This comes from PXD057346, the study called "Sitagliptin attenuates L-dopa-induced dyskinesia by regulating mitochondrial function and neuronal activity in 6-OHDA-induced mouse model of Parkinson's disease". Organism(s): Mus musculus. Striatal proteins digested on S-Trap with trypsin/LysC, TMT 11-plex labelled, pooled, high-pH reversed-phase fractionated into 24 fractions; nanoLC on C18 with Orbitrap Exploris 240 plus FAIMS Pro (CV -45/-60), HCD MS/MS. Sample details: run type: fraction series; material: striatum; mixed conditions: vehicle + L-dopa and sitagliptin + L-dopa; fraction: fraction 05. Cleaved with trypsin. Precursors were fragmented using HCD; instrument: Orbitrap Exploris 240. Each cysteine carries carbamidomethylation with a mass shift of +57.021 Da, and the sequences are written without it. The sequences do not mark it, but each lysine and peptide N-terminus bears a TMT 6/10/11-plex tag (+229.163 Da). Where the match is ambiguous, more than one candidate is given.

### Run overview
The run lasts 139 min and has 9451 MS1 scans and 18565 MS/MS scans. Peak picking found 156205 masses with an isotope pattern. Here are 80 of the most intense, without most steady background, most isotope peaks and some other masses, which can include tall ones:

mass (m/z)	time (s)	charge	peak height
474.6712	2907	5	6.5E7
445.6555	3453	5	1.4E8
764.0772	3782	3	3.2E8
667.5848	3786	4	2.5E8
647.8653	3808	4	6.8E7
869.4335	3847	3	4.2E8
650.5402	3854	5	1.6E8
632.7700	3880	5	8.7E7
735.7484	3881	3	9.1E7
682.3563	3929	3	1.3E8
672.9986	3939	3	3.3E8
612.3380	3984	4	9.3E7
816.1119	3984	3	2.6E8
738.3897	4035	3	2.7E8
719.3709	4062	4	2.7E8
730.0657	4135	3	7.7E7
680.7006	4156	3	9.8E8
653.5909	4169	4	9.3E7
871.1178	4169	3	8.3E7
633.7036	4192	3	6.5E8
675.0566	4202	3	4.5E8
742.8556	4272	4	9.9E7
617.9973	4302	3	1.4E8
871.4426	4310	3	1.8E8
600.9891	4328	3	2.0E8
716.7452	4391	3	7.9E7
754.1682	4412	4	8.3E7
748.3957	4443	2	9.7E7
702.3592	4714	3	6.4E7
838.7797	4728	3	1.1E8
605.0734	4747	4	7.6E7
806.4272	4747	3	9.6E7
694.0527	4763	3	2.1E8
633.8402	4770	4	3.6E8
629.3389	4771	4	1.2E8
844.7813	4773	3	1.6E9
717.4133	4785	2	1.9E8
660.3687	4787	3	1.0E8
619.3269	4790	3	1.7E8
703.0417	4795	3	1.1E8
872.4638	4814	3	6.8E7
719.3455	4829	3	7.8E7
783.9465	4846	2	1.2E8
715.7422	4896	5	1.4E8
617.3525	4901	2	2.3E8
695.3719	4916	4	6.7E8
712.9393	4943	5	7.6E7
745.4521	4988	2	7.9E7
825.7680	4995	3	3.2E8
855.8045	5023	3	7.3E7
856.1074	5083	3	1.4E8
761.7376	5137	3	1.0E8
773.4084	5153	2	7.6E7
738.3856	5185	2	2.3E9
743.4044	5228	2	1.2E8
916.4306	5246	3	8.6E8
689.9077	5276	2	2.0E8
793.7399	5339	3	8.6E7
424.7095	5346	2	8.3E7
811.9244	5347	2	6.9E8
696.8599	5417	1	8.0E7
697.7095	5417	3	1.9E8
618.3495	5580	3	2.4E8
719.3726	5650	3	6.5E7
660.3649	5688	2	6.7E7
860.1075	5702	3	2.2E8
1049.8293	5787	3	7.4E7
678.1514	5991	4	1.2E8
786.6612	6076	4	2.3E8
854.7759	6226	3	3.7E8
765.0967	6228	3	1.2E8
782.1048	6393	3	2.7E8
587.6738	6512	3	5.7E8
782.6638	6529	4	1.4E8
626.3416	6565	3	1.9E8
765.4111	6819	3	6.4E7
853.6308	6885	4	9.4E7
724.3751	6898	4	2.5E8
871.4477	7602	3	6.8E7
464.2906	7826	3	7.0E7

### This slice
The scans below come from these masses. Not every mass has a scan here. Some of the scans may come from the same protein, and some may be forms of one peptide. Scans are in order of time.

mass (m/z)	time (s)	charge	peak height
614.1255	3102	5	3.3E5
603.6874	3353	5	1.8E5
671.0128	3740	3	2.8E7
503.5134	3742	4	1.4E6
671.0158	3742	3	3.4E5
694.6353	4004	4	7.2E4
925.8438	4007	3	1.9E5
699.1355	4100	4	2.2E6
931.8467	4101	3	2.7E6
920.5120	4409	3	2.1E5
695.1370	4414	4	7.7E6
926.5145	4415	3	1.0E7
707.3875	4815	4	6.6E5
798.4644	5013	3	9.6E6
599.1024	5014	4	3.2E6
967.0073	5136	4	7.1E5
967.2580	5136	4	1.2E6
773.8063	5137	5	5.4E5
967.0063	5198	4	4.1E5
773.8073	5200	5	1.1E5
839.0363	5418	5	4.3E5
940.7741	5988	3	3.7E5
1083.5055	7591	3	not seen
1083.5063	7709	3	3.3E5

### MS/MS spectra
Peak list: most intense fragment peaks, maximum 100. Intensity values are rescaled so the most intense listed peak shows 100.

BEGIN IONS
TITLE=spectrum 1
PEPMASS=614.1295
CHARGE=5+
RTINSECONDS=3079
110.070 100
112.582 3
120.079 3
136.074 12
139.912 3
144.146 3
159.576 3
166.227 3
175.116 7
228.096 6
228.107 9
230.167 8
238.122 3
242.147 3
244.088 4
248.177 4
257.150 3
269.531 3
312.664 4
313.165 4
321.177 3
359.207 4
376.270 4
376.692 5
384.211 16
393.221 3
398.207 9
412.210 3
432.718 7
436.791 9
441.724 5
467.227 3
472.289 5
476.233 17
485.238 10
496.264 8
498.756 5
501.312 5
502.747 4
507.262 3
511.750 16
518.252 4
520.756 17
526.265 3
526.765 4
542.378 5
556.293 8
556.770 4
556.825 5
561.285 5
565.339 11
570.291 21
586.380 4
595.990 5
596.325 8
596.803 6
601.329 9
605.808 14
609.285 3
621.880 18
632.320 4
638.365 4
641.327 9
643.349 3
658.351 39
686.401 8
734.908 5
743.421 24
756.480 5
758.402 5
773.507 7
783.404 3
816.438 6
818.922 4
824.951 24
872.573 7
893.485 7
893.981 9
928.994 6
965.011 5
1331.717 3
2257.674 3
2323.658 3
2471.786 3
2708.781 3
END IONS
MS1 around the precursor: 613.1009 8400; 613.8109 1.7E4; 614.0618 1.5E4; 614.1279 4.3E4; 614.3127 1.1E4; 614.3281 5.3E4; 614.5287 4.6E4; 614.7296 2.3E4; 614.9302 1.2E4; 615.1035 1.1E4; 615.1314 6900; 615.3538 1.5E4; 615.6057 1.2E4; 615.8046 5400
What each peak is:
175.116  y1
773.507  y5
872.573  y6
436.791  y6(2+)
501.312  y7(2+)
565.339  y8(2+)
621.880  y9(2+)
686.401  y10(2+)
743.421  y11(2+)
824.951  y12(2+)
893.485  y13(2+)
595.990  y13(3+)
928.994  y14(2+)
643.349  y15(3+)
472.289  b2
601.329  b3
658.351  b4
398.207  b5(2+)
441.724  b6(2+)
485.238  b7(2+)
520.756  b8(2+)
570.291  b9(2+)
605.808  b10(2+)
641.327  b11(2+)
586.380  y3-NH3
756.480  y5-NH3
556.825  y8-NH3(2+)
734.908  y11-NH3(2+)
816.438  y12-NH3(2+)
432.718  b6-H2O(2+)
476.233  b7-H2O(2+)
511.750  b8-H2O(2+)
561.285  b9-H2O(2+)
596.803  b10-H2O(2+)
632.320  b11-H2O(2+)
242.147  int. LQ
244.088  int. NE
542.378  int. LAK
110.070  imm. H
136.074  imm. Y
230.167  tag ion
596.325  y13(3+) 13C
893.981  y13(2+) 13C
Assignment: LEEGHSSAVAAHYNELQEVGLAKR
Posterior probability: 0.90

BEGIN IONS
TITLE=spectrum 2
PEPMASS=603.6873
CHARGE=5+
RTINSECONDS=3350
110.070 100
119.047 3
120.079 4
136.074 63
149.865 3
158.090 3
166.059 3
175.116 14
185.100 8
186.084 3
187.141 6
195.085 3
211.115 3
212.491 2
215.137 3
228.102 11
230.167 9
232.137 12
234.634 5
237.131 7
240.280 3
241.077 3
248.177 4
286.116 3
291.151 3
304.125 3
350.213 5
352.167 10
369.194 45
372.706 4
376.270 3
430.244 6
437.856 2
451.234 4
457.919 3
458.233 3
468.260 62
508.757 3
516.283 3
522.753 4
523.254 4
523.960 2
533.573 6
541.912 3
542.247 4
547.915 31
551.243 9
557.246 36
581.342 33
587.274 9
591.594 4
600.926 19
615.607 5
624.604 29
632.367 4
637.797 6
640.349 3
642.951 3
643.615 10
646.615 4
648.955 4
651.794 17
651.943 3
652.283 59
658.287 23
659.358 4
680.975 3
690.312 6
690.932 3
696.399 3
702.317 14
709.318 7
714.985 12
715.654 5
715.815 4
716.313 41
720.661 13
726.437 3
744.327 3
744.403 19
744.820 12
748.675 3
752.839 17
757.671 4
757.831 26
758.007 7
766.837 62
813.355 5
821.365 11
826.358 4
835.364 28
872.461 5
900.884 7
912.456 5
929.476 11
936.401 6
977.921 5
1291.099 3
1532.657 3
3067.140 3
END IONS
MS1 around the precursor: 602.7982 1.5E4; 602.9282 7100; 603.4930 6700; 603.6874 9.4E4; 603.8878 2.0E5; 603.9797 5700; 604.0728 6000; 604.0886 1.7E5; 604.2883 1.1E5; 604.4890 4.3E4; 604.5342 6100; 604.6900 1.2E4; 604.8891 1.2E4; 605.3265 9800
What each peak is:
175.116  y1
232.137  y2
369.194  y3
185.100  y3(2+)
468.260  y4
234.634  y4(2+)
581.342  y5
744.403  y6
372.706  y6(2+)
872.461  y7
929.476  y8
430.244  b2
458.233  b6(2+)
522.753  b7(2+)
587.274  b8(2+)
651.794  b9(2+)
716.313  b10(2+)
1532.657  b11
766.837  b11(2+)
835.364  b12(2+)
557.246  b12(3+)
900.884  b13(2+)
600.926  b13(3+)
936.401  b14(2+)
624.604  b14(3+)
658.287  b15(3+)
714.985  b17(3+)
757.671  b18(3+)
158.090  y1-NH3
352.167  y3-NH3
451.234  y4-NH3
912.456  y8-NH3
640.349  b4-NH3
757.831  b11-H2O(2+)
826.358  b12-H2O(2+)
977.921  b15-H2O(2+)
186.084  int. GQ
187.141  int. TL-CO
195.085  int. HG
215.137  int. TL
237.131  int. VH
286.116  int. MAT-H2O
304.125  int. MAT
350.213  int. LVH
110.070  imm. H
136.074  imm. Y
230.167  tag ion
523.254  b7(2+) 13C
758.007  b18(3+) 13C
Assignment: AEAREEEEEETHMATLGQYLVHGR
Posterior probability: 0.99

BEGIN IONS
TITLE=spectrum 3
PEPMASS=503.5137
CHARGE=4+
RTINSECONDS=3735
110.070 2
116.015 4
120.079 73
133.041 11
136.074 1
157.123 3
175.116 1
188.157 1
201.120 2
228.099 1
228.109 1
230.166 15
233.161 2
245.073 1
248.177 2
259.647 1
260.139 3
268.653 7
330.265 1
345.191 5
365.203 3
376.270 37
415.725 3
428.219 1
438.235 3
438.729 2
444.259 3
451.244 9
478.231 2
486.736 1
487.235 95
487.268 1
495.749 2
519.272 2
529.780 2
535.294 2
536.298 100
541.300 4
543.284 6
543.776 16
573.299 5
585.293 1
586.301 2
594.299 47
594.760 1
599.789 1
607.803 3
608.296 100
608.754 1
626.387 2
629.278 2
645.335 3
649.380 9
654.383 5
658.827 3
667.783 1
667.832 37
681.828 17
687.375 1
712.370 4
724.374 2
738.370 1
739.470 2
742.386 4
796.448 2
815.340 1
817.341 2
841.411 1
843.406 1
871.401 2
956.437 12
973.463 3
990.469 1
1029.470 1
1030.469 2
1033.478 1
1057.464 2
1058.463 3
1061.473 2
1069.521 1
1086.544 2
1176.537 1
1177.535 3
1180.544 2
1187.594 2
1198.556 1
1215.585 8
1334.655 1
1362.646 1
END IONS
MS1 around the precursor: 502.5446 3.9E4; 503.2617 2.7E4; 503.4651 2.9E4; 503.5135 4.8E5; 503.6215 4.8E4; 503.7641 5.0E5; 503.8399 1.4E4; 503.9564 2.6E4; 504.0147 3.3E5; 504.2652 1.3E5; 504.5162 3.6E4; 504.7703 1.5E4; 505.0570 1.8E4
What each peak is:
376.270  y1
536.298  y2
268.653  y2(2+)
649.380  y3
796.448  y4
345.191  b1
444.259  b2
573.299  b3
365.203  b4(2+)
973.463  b6
487.235  b6(2+)
1086.544  b7
543.776  b7(2+)
1215.585  b8
608.296  b8(2+)
1362.646  b9
681.828  b9(2+)
738.370  b10(2+)
519.272  y2-NH3
260.139  y2-NH3(2+)
712.370  b4-NH3
841.411  b5-NH3
956.437  b6-NH3
478.231  b6-H2O(2+)
1069.521  b7-NH3
1198.556  b8-NH3
599.789  b8-NH3(2+)
1187.594  a8
1334.655  a9
245.073  int. ED
120.079  imm. F
133.041  imm. C(cam)
230.166  tag ion
Assignment: DVEREDIEFICK
Posterior probability: 0.99

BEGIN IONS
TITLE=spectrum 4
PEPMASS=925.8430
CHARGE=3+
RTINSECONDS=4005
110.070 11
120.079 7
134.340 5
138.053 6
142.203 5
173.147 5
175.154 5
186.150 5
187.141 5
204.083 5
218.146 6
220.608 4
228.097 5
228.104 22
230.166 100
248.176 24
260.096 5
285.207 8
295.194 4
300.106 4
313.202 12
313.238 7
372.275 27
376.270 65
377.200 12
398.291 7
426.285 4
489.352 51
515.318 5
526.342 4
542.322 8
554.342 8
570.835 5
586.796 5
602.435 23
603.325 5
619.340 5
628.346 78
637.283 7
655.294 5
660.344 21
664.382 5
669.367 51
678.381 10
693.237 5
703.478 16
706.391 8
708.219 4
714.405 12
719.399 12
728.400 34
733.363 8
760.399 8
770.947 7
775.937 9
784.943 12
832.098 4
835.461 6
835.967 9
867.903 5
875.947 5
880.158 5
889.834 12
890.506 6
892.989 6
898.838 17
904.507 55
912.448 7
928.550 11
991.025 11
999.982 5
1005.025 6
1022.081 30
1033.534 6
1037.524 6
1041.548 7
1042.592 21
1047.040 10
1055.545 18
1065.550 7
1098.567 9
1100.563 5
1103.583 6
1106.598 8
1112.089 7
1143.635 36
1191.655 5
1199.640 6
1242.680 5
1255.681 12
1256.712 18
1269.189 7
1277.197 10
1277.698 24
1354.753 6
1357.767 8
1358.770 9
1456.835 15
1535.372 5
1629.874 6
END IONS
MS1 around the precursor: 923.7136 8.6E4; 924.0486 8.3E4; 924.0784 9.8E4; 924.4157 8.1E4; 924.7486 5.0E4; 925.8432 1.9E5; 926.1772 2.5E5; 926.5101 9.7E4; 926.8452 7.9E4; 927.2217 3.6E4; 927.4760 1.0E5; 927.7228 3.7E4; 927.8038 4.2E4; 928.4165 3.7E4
What each peak is:
376.270  y1
489.352  y2
602.435  y3
703.478  y4
928.550  y7
1042.592  y8
1143.635  y9
1256.712  y10
1357.767  y11
1456.835  y12
1022.081  y16(2+)
377.200  b1
733.363  b4
660.344  b8(2+)
760.399  b10(2+)
1191.655  y19-NH3(2+)
426.285  b2-CH4SO
554.342  b3-CH4SO
669.367  b4-CH4SO
1255.681  b8-CH4SO
1354.753  b9-CH4SO
904.507  precursor-CH4SO(3+)
230.166  tag ion
1358.770  y11 13C
Assignment: M(ox)IQDGKGDVTITND(-h2o)GATILK
Posterior probability: 0.85

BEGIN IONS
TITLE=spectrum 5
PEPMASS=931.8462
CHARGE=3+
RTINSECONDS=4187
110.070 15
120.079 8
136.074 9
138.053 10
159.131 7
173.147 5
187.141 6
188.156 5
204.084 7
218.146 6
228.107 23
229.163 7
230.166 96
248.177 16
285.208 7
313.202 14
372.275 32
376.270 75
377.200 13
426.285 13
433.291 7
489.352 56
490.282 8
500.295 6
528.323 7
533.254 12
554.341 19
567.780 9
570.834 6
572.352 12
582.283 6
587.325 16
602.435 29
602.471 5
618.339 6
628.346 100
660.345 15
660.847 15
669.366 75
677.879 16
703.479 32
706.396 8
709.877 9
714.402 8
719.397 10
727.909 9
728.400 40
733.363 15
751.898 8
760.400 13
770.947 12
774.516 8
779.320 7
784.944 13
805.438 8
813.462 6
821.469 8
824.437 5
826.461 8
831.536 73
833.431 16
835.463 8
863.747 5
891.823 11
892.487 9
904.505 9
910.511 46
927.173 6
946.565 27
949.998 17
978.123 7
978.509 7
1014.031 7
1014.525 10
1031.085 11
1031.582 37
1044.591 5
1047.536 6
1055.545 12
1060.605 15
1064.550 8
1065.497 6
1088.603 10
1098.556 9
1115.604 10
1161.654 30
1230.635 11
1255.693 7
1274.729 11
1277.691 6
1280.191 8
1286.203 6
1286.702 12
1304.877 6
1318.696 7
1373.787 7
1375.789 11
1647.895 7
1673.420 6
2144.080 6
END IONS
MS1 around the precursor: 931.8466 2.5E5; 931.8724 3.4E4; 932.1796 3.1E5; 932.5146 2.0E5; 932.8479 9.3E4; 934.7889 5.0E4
Relative to scan 4, the neutral mass is about 18.01 Da heavier. The peaks in common include that scan's b1, b4, b8(2+), b10(2+), y1, y2, y3 and y4. Shifted by that mass: that scan's y7 to 946.565, y8 to 1060.605, y9 to 1161.654, y10 to 1274.729, y11 to 1375.789.
What each peak is:
376.270  y1
489.352  y2
602.435  y3
703.479  y4
774.516  y5
831.536  y6
946.565  y7
1060.605  y8
1161.654  y9
1274.729  y10
1375.789  y11
1031.085  y16(2+)
1088.603  y17(2+)
377.200  b1
490.282  b2
618.339  b3
733.363  b4
660.345  b8(2+)
709.877  b9(2+)
760.400  b10(2+)
426.285  b2-CH4SO
554.341  b3-CH4SO
669.366  b4-CH4SO
1255.693  b8-CH4SO
910.511  precursor-CH4SO(3+)
587.325  int. DGKG
230.166  tag ion
660.847  b8(2+) 13C
Assignment: M(ox)IQDGKGDVTITNDGATILK
Posterior probability: 0.99

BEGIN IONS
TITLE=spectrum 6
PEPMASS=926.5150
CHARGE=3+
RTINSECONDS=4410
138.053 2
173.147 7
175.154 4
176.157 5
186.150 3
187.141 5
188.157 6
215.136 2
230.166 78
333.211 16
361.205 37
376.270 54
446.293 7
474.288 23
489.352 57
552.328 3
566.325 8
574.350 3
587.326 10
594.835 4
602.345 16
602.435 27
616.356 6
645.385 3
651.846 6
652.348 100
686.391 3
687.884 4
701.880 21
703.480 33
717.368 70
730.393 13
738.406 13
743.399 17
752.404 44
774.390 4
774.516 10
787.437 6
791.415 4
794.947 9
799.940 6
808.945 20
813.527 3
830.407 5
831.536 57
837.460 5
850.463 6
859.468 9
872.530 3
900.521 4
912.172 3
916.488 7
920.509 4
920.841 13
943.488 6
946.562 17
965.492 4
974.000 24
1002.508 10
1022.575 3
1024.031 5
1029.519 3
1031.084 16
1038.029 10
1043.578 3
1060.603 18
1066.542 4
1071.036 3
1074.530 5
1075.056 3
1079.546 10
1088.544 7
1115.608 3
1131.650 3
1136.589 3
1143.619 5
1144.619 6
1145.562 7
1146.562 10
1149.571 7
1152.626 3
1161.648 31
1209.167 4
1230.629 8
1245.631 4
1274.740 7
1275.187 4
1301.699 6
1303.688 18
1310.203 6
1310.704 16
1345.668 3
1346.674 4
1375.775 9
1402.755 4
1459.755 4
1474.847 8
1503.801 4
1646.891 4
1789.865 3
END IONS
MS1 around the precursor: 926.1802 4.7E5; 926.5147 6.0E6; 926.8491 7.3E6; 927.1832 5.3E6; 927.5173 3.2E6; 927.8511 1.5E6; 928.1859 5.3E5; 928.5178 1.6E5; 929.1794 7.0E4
Compared with scan 5, this peptide measures about 15.99 Da lighter. Recurring here: scan 5's y5, y6, y7, y8, y9, y10, y11 and y16(2+). Shifted by that mass, divided by the ion's charge: that scan's b1 to 361.205, b2 to 474.288, b3 to 602.345, b4 to 717.368, b8(2+) to 652.348.
What each peak is:
376.270  y1
489.352  y2
602.435  y3
703.480  y4
774.516  y5
831.536  y6
946.562  y7
1060.603  y8
1161.648  y9
1274.740  y10
1375.775  y11
1474.847  y12
1646.891  y14
1031.084  y16(2+)
1152.626  y18(2+)
1209.167  y19(2+)
361.205  b1
474.288  b2
602.345  b3
717.368  b4
774.390  b5
1131.650  b6
566.325  b6(2+)
594.835  b7(2+)
1303.688  b8
652.348  b8(2+)
1402.755  b9
701.880  b9(2+)
1503.801  b10
752.404  b10(2+)
808.945  b11(2+)
859.468  b12(2+)
916.488  b13(2+)
974.000  b14(2+)
1002.508  b15(2+)
1038.029  b16(2+)
1088.544  b17(2+)
813.527  y6-H2O
1043.578  y8-NH3
1144.619  y9-NH3
1022.575  y16-NH3(2+)
1143.619  y18-H2O(2+)
743.399  b10-H2O(2+)
799.940  b11-H2O(2+)
850.463  b12-H2O(2+)
965.492  b14-NH3(2+)
1029.519  b16-NH3(2+)
1079.546  b17-H2O(2+)
1136.589  b18-NH3(2+)
333.211  a1
446.293  a2
574.350  a3
920.509  precursor-H2O(3+)
920.841  precursor-NH3(3+)
187.141  int. TI-CO
215.136  int. TI
587.326  int. DGKG
230.166  tag ion
Assignment: MIQDGKGDVTITNDGATILK
Posterior probability: 0.99

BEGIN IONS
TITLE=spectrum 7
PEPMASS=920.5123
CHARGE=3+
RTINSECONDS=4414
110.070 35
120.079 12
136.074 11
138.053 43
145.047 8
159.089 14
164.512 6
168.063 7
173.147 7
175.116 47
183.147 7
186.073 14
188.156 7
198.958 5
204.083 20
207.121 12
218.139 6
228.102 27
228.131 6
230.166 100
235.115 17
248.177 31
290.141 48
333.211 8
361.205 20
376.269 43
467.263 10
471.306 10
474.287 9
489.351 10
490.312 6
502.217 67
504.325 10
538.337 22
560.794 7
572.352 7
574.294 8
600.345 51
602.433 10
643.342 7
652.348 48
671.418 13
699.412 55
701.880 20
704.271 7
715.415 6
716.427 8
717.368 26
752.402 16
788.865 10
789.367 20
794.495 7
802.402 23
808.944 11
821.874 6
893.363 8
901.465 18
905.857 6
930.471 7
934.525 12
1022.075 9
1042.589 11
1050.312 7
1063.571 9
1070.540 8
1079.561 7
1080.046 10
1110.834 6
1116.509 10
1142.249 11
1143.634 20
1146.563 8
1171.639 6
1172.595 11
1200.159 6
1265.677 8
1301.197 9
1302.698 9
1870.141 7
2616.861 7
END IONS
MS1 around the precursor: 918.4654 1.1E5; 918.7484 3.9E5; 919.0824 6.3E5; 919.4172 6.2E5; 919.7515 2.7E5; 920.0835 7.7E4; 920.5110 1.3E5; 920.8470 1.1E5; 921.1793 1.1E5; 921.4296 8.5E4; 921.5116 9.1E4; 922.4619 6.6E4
Against scan 4, the neutral mass is about 15.99 Da lighter. Recurring here: scan 4's y1, y2, y3, y8, y9 and y16(2+). Shifted by that mass, divided by the ion's charge: that scan's b1 to 361.205, b4 to 717.368, b8(2+) to 652.348, b10(2+) to 752.402.
What each peak is:
376.269  y1
489.351  y2
602.433  y3
1042.589  y8
1143.634  y9
1022.075  y16(2+)
1200.159  y19(2+)
361.205  b1
474.287  b2
717.368  b4
652.348  b8(2+)
701.880  b9(2+)
752.402  b10(2+)
808.944  b11(2+)
1171.639  b7-NH3
643.342  b8-H2O(2+)
1070.540  b17-H2O(2+)
333.211  a1
230.166  tag ion
Assignment: MIQDGKGDVTITNDGAT(-h2o)ILK
Posterior probability: 0.50
Also possible: MIQDGKGDVTITND(-h2o)GATILK, 0.30; MIQDGKGDVTIT(-h2o)NDGATILK, 0.05

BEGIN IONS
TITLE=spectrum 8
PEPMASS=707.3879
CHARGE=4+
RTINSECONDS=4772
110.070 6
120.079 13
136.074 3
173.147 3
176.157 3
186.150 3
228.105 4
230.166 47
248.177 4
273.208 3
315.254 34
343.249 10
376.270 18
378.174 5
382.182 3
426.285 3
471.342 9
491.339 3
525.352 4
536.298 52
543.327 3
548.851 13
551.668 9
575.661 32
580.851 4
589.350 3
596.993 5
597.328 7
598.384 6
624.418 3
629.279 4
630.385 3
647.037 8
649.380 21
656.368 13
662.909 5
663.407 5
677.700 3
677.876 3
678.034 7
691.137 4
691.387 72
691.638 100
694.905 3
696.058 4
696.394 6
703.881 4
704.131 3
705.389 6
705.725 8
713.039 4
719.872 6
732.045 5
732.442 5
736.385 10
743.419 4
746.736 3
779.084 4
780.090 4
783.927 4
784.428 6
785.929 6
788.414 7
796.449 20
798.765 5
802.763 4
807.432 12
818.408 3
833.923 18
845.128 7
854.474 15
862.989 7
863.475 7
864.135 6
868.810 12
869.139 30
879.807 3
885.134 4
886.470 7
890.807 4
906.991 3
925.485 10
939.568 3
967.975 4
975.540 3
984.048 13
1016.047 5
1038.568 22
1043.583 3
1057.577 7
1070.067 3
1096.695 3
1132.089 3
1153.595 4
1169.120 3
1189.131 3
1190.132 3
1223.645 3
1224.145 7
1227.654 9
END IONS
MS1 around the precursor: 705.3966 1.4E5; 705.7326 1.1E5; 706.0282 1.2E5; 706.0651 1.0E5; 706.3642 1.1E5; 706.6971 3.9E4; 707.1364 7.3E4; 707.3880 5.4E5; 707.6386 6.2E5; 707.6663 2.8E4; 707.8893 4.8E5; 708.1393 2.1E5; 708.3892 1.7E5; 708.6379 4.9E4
Relative to scan 3, the neutral mass is about 815.50 Da heavier. Shared peaks include that scan's y1, y2, y3 and y4. Moved by the same mass, divided by the ion's charge: that scan's b8(2+) to 1016.047 (b13(2+) here).
What each peak is:
376.270  y1
536.298  y2
649.380  y3
796.449  y4
925.485  y5
1038.568  y6
1153.595  y7
719.872  y9(2+)
833.923  y11(2+)
1070.067  y13(2+)
746.736  y14(3+)
1169.120  y15(2+)
343.249  b1
589.350  b3
580.851  b6(2+)
630.385  b7(2+)
694.905  b8(2+)
596.993  b11(3+)
1016.047  b13(2+)
677.700  b13(3+)
426.285  b2-CH4SO
525.352  b3-CH4SO
624.418  b4-CH4SO
1096.695  b6-CH4SO
886.470  b11-NH3(2+)
315.254  a1
691.387  precursor-CH4SO(4+)
120.079  imm. F
230.166  tag ion
597.328  b11(3+) 13C
678.034  b13(3+) 13C
691.638  precursor-CH4SO(4+) 13C
Assignment: IM(ox)VVKDVEREDIEFICK
Posterior probability: 0.99

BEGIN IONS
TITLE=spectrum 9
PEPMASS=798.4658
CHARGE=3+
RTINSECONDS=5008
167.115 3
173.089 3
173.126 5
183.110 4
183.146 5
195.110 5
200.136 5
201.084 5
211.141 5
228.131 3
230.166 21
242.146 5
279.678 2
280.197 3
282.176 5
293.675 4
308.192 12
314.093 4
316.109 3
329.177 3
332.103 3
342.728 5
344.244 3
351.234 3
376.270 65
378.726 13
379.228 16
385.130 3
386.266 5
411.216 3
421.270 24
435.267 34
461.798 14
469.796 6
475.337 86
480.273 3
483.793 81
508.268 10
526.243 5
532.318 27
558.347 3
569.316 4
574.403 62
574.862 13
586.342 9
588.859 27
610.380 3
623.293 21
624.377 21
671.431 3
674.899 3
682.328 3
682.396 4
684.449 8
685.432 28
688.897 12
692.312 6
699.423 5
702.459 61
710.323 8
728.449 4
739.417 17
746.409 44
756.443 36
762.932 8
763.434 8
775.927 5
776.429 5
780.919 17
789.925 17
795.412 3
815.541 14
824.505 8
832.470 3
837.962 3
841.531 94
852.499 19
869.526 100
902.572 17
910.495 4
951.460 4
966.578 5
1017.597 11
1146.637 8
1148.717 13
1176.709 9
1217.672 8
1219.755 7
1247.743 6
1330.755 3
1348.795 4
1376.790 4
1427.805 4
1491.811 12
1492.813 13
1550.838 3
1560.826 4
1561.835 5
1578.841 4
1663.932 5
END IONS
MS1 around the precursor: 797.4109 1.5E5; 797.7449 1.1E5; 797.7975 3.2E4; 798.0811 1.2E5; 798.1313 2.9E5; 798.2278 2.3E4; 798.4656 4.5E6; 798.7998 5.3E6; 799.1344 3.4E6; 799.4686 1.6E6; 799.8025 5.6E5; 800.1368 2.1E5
What each peak is:
376.270  y1
475.337  y2
574.403  y3
702.459  y4
815.541  y5
902.572  y6
1017.597  y7
1146.637  y8
1217.672  y9
1330.755  y10
1427.805  y11
762.932  y12(2+)
386.266  b1
586.342  b3
293.675  b3(2+)
699.423  b4
756.443  b5
378.726  b5(2+)
869.526  b6
435.267  b6(2+)
966.578  b7
483.793  b7(2+)
532.318  b8(2+)
1176.709  b9
588.859  b9(2+)
1247.743  b10
624.377  b10(2+)
1376.790  b11
688.897  b11(2+)
1491.811  b12
746.409  b12(2+)
1578.841  b13
789.925  b13(2+)
910.495  b15(2+)
684.449  y4-H2O
685.432  y4-NH3
569.316  b3-NH3
682.396  b4-NH3
739.417  b5-NH3
852.499  b6-NH3
1560.826  b13-H2O
780.919  b13-H2O(2+)
558.347  a3
671.431  a4
728.449  a5
841.531  a6
1148.717  a9
1219.755  a10
1348.795  a11
1550.838  a13
167.115  int. PP-CO
173.089  int. AE-CO
183.146  int. LP-CO
195.110  int. PP
200.136  int. QV-CO
201.084  int. AE
211.141  int. LP
228.131  int. QV
242.146  int. IQ
282.176  int. PLA
308.192  int. LPP
314.093  int. EDS-H2O
316.109  int. AED
329.177  int. SIQ
332.103  int. EDS
379.228  int. PPLA
411.216  int. PLAE
508.268  int. PPLAE
526.243  int. PLAED
623.293  int. PPLAED
230.166  tag ion
763.434  y12(2+) 13C
1492.813  b12 13C
1561.835  b13-H2O 13C
Assignment: RAELGLPPLAEDSIQVVK
Posterior probability: 0.99

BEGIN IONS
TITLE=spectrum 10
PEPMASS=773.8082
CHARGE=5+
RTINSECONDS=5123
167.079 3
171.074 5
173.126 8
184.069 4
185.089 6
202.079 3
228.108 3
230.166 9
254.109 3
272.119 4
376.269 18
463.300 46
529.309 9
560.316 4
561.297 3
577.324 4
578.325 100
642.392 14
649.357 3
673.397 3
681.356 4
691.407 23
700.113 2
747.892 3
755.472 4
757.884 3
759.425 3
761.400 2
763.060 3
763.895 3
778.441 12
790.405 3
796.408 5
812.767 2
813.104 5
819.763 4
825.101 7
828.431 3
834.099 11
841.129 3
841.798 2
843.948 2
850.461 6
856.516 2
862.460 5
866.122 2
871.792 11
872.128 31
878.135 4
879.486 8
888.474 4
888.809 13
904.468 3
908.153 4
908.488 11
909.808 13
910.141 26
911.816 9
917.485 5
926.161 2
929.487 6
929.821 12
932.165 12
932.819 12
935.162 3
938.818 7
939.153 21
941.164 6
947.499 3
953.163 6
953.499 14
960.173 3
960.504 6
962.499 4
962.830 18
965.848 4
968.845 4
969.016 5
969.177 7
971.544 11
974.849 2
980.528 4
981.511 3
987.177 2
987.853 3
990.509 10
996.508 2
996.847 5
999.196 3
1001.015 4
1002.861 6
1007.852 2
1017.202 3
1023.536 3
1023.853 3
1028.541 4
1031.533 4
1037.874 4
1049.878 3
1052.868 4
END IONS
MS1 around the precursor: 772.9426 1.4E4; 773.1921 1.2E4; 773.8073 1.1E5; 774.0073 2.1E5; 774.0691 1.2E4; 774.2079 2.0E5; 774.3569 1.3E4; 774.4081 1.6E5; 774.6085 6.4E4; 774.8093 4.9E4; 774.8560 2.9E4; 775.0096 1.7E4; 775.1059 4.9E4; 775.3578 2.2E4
What each peak is:
376.269  y1
463.300  y2
578.325  y3
691.407  y4
778.441  y5
879.486  y6
980.528  y7
990.509  y16(2+)
529.309  b3
642.392  b4
755.472  b5
856.516  b6
971.544  b7
681.356  b10(2+)
1001.015  b16(2+)
796.408  b19(3+)
834.099  b20(3+)
871.792  b21(3+)
909.808  b22(3+)
938.818  b23(3+)
962.499  b24(3+)
560.316  y3-H2O
561.297  y3-NH3
673.397  y4-H2O
862.460  y6-NH3
981.511  y16-H2O(2+)
184.069  int. NS-H2O
202.079  int. NS
230.166  tag ion
872.128  b21(3+) 13C
910.141  b22(3+) 13C
939.153  b23(3+) 13C
Assignment: GLEILTDM(ox)SRPVQLSDRETLLNSATTSLN(deam)SK
Posterior probability: 0.99

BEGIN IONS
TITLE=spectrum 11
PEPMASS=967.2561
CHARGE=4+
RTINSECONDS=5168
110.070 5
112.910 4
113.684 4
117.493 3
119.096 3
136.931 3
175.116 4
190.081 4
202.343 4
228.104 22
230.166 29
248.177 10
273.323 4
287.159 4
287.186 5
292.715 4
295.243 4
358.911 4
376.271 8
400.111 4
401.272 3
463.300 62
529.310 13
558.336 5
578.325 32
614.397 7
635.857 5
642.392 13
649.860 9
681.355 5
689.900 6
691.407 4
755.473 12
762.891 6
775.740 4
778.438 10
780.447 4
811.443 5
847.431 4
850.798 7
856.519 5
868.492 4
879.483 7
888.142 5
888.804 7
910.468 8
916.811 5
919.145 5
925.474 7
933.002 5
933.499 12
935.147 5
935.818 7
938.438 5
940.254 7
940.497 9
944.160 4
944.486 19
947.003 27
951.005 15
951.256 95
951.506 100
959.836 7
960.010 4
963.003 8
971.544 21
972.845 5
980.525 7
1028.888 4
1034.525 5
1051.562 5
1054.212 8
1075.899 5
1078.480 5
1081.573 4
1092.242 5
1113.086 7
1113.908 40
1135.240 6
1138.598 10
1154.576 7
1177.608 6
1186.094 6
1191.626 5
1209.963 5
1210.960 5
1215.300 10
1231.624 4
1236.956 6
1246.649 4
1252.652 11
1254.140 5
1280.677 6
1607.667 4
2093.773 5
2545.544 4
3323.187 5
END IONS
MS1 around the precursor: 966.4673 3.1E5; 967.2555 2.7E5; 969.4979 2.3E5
What each peak is:
376.271  y1
463.300  y2
578.325  y3
691.407  y4
778.438  y5
879.483  y6
980.525  y7
1051.562  y8
1138.598  y9
933.002  y15(2+)
287.186  b1
529.310  b3
642.392  b4
755.473  b5
856.519  b6
971.544  b7
681.355  b10(2+)
614.397  a4
951.005  precursor-CH4SO(4+)
230.166  tag ion
933.499  y15(2+) 13C
951.256  precursor-CH4SO(4+) 13C
951.506  precursor-CH4SO(4+) 13C2
Assignment: GLEILTDM(ox)SRPVQLSDRETLLNSATTSLN(deam)SK picked at isotope +1
Posterior probability: 0.55
Also possible: GLEILTDM(ox)SRPVQLSDRETLLN(deam)SATTSLN(deam)SK, 0.20

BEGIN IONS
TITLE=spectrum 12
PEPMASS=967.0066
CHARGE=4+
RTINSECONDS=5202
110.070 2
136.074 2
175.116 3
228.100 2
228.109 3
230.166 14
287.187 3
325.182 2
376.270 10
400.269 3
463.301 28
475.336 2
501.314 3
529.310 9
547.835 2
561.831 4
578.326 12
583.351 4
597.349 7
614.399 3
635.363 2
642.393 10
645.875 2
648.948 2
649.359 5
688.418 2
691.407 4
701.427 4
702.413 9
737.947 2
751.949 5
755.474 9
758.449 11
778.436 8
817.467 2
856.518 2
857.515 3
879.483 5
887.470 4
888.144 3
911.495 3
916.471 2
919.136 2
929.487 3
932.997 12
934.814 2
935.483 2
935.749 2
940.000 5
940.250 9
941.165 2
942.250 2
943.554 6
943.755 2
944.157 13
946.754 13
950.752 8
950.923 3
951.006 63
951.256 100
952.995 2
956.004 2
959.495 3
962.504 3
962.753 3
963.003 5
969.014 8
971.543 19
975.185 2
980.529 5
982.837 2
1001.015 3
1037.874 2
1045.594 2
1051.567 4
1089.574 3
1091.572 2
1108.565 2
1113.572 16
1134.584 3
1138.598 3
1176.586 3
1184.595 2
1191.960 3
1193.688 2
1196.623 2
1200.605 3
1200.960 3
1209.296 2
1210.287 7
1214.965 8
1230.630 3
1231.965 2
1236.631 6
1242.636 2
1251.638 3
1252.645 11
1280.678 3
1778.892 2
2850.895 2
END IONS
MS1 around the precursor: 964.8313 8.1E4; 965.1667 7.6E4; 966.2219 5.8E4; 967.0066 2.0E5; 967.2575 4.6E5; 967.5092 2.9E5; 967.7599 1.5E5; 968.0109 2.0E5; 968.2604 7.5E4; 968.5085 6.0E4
Same neutral mass as scan 10, in a different charge state. Shared peaks include that scan's b24(3+), y1, y2, y3, y4, y5, y6 and y7.
What each peak is:
376.270  y1
463.301  y2
578.326  y3
691.407  y4
778.436  y5
879.483  y6
980.529  y7
1051.567  y8
1138.598  y9
1252.645  y10
932.997  y15(2+)
887.470  y22(3+)
287.187  b1
400.269  b2
529.310  b3
642.393  b4
755.474  b5
856.518  b6
971.543  b7
1001.015  b16(2+)
962.504  b24(3+)
1134.584  b18-H2O(2+)
501.314  a3
614.399  a4
943.554  a7
951.006  precursor-CH4SO(4+)
962.753  precursor-NH3(4+)
325.182  int. PVQ
230.166  tag ion
951.256  precursor-CH4SO(4+) 13C
963.003  precursor-NH3(4+) 13C
Assignment: GLEILTDM(ox)SRPVQLSDRETLLNSATTSLN(deam)SK
Posterior probability: 0.98

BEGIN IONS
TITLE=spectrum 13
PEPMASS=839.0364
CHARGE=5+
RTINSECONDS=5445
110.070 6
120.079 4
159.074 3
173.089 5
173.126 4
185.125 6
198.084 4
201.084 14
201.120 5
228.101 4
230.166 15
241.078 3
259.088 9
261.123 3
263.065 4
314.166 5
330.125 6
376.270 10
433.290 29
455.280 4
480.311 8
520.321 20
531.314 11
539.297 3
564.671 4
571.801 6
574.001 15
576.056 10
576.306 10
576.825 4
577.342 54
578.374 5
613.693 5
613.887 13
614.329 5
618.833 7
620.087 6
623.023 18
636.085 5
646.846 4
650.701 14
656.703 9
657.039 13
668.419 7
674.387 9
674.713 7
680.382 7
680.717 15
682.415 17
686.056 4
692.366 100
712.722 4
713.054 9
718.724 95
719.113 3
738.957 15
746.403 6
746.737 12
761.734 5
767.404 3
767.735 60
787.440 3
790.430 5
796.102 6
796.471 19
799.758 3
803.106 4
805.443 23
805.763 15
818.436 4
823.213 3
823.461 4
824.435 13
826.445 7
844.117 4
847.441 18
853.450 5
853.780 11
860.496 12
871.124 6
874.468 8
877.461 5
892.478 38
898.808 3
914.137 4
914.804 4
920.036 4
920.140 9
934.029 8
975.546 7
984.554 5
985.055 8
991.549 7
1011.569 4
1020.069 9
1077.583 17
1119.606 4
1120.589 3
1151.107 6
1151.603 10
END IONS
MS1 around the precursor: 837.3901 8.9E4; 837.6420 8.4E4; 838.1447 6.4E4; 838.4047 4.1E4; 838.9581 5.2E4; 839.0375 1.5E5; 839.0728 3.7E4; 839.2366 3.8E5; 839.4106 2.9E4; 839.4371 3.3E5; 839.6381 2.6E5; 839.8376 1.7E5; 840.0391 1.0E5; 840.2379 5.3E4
What each peak is:
376.270  y1
433.290  y2
520.321  y3
577.342  y4
692.366  y5
805.443  y6
892.478  y7
991.549  y8
1120.589  y9
480.311  b5(2+)
578.374  b7(2+)
613.887  b8(2+)
682.415  b9(2+)
455.280  b9(3+)
738.957  b10(2+)
796.471  b11(2+)
531.314  b11(3+)
860.496  b12(2+)
574.001  b12(3+)
934.029  b13(2+)
623.023  b13(3+)
984.554  b14(2+)
656.703  b14(3+)
1020.069  b15(2+)
680.382  b15(3+)
1077.583  b16(2+)
718.724  b16(3+)
1151.107  b17(2+)
767.735  b17(3+)
824.435  b19(3+)
853.450  b20(3+)
920.140  b22(3+)
787.440  y6-H2O
874.468  y7-H2O
975.546  b14-H2O(2+)
1011.569  b15-NH3(2+)
159.074  int. GT
173.089  int. TA
173.126  int. SL-CO
185.125  int. LA
201.084  int. AE
201.120  int. SL
241.078  int. EE-H2O
259.088  int. EE
261.123  int. M(ox)L
263.065  int. DM(ox)
314.166  int. AEL
330.125  int. AEE
110.070  imm. H
120.079  imm. F
230.166  tag ion
657.039  b14(3+) 13C
680.717  b15(3+) 13C
853.780  b20(3+) 13C
985.055  b14(2+) 13C
1151.603  b17(2+) 13C
Assignment: TIGTKPVAHIDQFTADM(ox)LGSAELAEEVSLN(deam)GSGK
Posterior probability: 0.99

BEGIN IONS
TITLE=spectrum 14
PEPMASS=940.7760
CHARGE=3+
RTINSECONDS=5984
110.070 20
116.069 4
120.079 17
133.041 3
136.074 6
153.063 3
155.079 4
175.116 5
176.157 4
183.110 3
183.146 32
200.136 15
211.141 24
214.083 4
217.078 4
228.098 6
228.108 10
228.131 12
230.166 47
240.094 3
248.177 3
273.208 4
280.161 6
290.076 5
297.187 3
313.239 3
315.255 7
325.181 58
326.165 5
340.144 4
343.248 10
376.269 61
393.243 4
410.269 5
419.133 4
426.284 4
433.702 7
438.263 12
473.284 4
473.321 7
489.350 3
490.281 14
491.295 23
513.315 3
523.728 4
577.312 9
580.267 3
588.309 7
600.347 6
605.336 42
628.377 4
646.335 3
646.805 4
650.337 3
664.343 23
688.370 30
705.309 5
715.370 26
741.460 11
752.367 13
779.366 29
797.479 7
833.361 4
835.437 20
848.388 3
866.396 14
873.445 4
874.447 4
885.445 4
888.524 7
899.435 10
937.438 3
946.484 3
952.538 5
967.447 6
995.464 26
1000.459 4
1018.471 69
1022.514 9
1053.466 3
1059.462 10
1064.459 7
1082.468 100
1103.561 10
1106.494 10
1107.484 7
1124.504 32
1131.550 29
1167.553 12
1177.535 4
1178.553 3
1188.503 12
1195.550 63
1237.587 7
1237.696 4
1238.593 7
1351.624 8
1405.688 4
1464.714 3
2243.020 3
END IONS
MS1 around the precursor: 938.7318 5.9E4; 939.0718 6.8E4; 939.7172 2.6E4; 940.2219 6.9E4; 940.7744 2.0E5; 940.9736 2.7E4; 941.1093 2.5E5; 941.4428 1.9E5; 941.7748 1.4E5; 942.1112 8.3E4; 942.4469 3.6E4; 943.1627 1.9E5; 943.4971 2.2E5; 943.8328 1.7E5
What each peak is: no ion series assigned
Assignment: unidentified

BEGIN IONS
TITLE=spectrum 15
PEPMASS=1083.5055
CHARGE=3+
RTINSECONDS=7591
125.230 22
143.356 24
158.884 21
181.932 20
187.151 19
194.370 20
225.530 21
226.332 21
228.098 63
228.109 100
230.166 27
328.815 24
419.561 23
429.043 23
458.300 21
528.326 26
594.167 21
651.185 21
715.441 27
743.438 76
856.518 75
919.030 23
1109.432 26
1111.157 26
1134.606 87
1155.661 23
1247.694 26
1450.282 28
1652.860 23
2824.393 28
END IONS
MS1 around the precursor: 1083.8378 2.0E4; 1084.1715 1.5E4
What each peak is:
743.438  b5
856.518  b6
1134.606  b8
1247.694  b9
Assignment: LLASEIYDILQSSN(deam)LADGDSFNEM(ox)NSR
Posterior probability: 0.20
Also possible: LLASEIYDILQSSNLADGDSFN(deam)EM(ox)NSR, 0.15

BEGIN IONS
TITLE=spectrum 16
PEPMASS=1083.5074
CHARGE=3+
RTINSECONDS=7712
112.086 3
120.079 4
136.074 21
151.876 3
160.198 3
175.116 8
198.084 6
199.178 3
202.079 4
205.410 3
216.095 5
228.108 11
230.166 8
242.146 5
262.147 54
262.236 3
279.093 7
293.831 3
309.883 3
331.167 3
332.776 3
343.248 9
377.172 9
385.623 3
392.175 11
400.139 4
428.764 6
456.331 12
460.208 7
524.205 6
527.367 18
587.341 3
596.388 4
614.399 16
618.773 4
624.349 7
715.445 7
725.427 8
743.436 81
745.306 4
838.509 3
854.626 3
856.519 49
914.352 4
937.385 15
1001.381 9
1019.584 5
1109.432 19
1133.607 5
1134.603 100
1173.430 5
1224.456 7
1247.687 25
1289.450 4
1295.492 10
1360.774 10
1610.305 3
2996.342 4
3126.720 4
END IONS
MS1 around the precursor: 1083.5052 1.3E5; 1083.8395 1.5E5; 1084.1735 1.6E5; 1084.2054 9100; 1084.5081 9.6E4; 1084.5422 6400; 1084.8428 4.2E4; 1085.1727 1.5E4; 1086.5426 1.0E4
What each peak is:
175.116  y1
262.147  y2
377.172  y3
524.205  y4
914.352  y7
1001.381  y8
1173.430  y10
343.248  b1
456.331  b2
527.367  b3
614.399  b4
743.436  b5
856.519  b6
1019.584  b7
1134.603  b8
1247.687  b9
1360.774  b10
460.208  y4-CH4SO
937.385  y8-CH4SO
1109.432  y10-CH4SO
1224.456  y11-CH4SO
1295.492  y12-CH4SO
596.388  b4-H2O
725.427  b5-H2O
838.509  b6-H2O
715.445  a5
198.084  int. QS-H2O
202.079  int. SN
216.095  int. QS
242.146  int. LQ
279.093  int. YD
392.175  int. IYD
112.086  imm. R-NH3
120.079  imm. F
136.074  imm. Y
230.166  tag ion
Assignment: LLASEIYDILQSSNLADGDSFNEM(ox)N(deam)SR
Posterior probability: 0.99

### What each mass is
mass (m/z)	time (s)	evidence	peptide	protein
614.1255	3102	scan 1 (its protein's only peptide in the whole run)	LEEGHSSAVAAHYNELQEVGLAKR	Rnmt (rests on one peptide)
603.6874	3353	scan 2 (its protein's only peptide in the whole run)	AEAREEEEEETHMATLGQYLVHGR	Lyst (rests on one peptide)
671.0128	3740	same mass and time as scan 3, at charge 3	DVEREDIEFICK	Cct4
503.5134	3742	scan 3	DVEREDIEFICK	Cct4
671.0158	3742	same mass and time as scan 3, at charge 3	DVEREDIEFICK	Cct4
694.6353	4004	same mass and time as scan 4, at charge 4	M(ox)IQDGKGDVTITND(-h2o)GATILK	Cct4
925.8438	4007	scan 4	M(ox)IQDGKGDVTITND(-h2o)GATILK	Cct4
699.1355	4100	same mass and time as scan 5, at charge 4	M(ox)IQDGKGDVTITNDGATILK	Cct4
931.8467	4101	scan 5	M(ox)IQDGKGDVTITNDGATILK	Cct4
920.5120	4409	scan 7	MIQDGKGDVTITNDGAT(-h2o)ILK (site uncertain)	Cct4
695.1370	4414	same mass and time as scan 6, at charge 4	MIQDGKGDVTITNDGATILK	Cct4
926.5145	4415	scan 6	MIQDGKGDVTITNDGATILK	Cct4
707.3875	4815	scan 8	IM(ox)VVKDVEREDIEFICK	Cct4
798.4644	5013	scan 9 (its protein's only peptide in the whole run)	RAELGLPPLAEDSIQVVK	Strip2 (rests on one peptide)
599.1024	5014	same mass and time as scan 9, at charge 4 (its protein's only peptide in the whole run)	RAELGLPPLAEDSIQVVK	Strip2 (rests on one peptide)
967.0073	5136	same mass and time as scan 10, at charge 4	GLEILTDM(ox)SRPVQLSDRETLLNSATTSLN(deam)SK	Cct4
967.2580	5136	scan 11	GLEILTDM(ox)SRPVQLSDRETLLNSATTSLN(deam)SK picked at isotope +1 (uncertain)	Cct4, if the peptide is right
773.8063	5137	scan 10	GLEILTDM(ox)SRPVQLSDRETLLNSATTSLN(deam)SK	Cct4
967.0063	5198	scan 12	GLEILTDM(ox)SRPVQLSDRETLLNSATTSLN(deam)SK	Cct4
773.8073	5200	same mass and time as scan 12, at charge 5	GLEILTDM(ox)SRPVQLSDRETLLNSATTSLN(deam)SK	Cct4
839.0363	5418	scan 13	TIGTKPVAHIDQFTADM(ox)LGSAELAEEVSLN(deam)GSGK	Cct4
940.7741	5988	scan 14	not assigned	-
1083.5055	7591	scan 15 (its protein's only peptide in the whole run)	LLASEIYDILQSSN(deam)LADGDSFNEM(ox)NSR (only a guess)	Armc1, if the peptide is right (rests on one peptide)
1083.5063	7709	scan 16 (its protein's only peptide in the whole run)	LLASEIYDILQSSNLADGDSFNEM(ox)N(deam)SR	Armc1 (rests on one peptide)

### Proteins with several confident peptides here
- Scans 3, 4, 5, 6, 7, 8, 10, 12 and 13: 5 peptides of T-complex protein 1 subunit delta (Cct4, P80315). These scans cover residues 60-79, 144-174 and 322-372 of its 539 residues. Scan 11 may belong here too.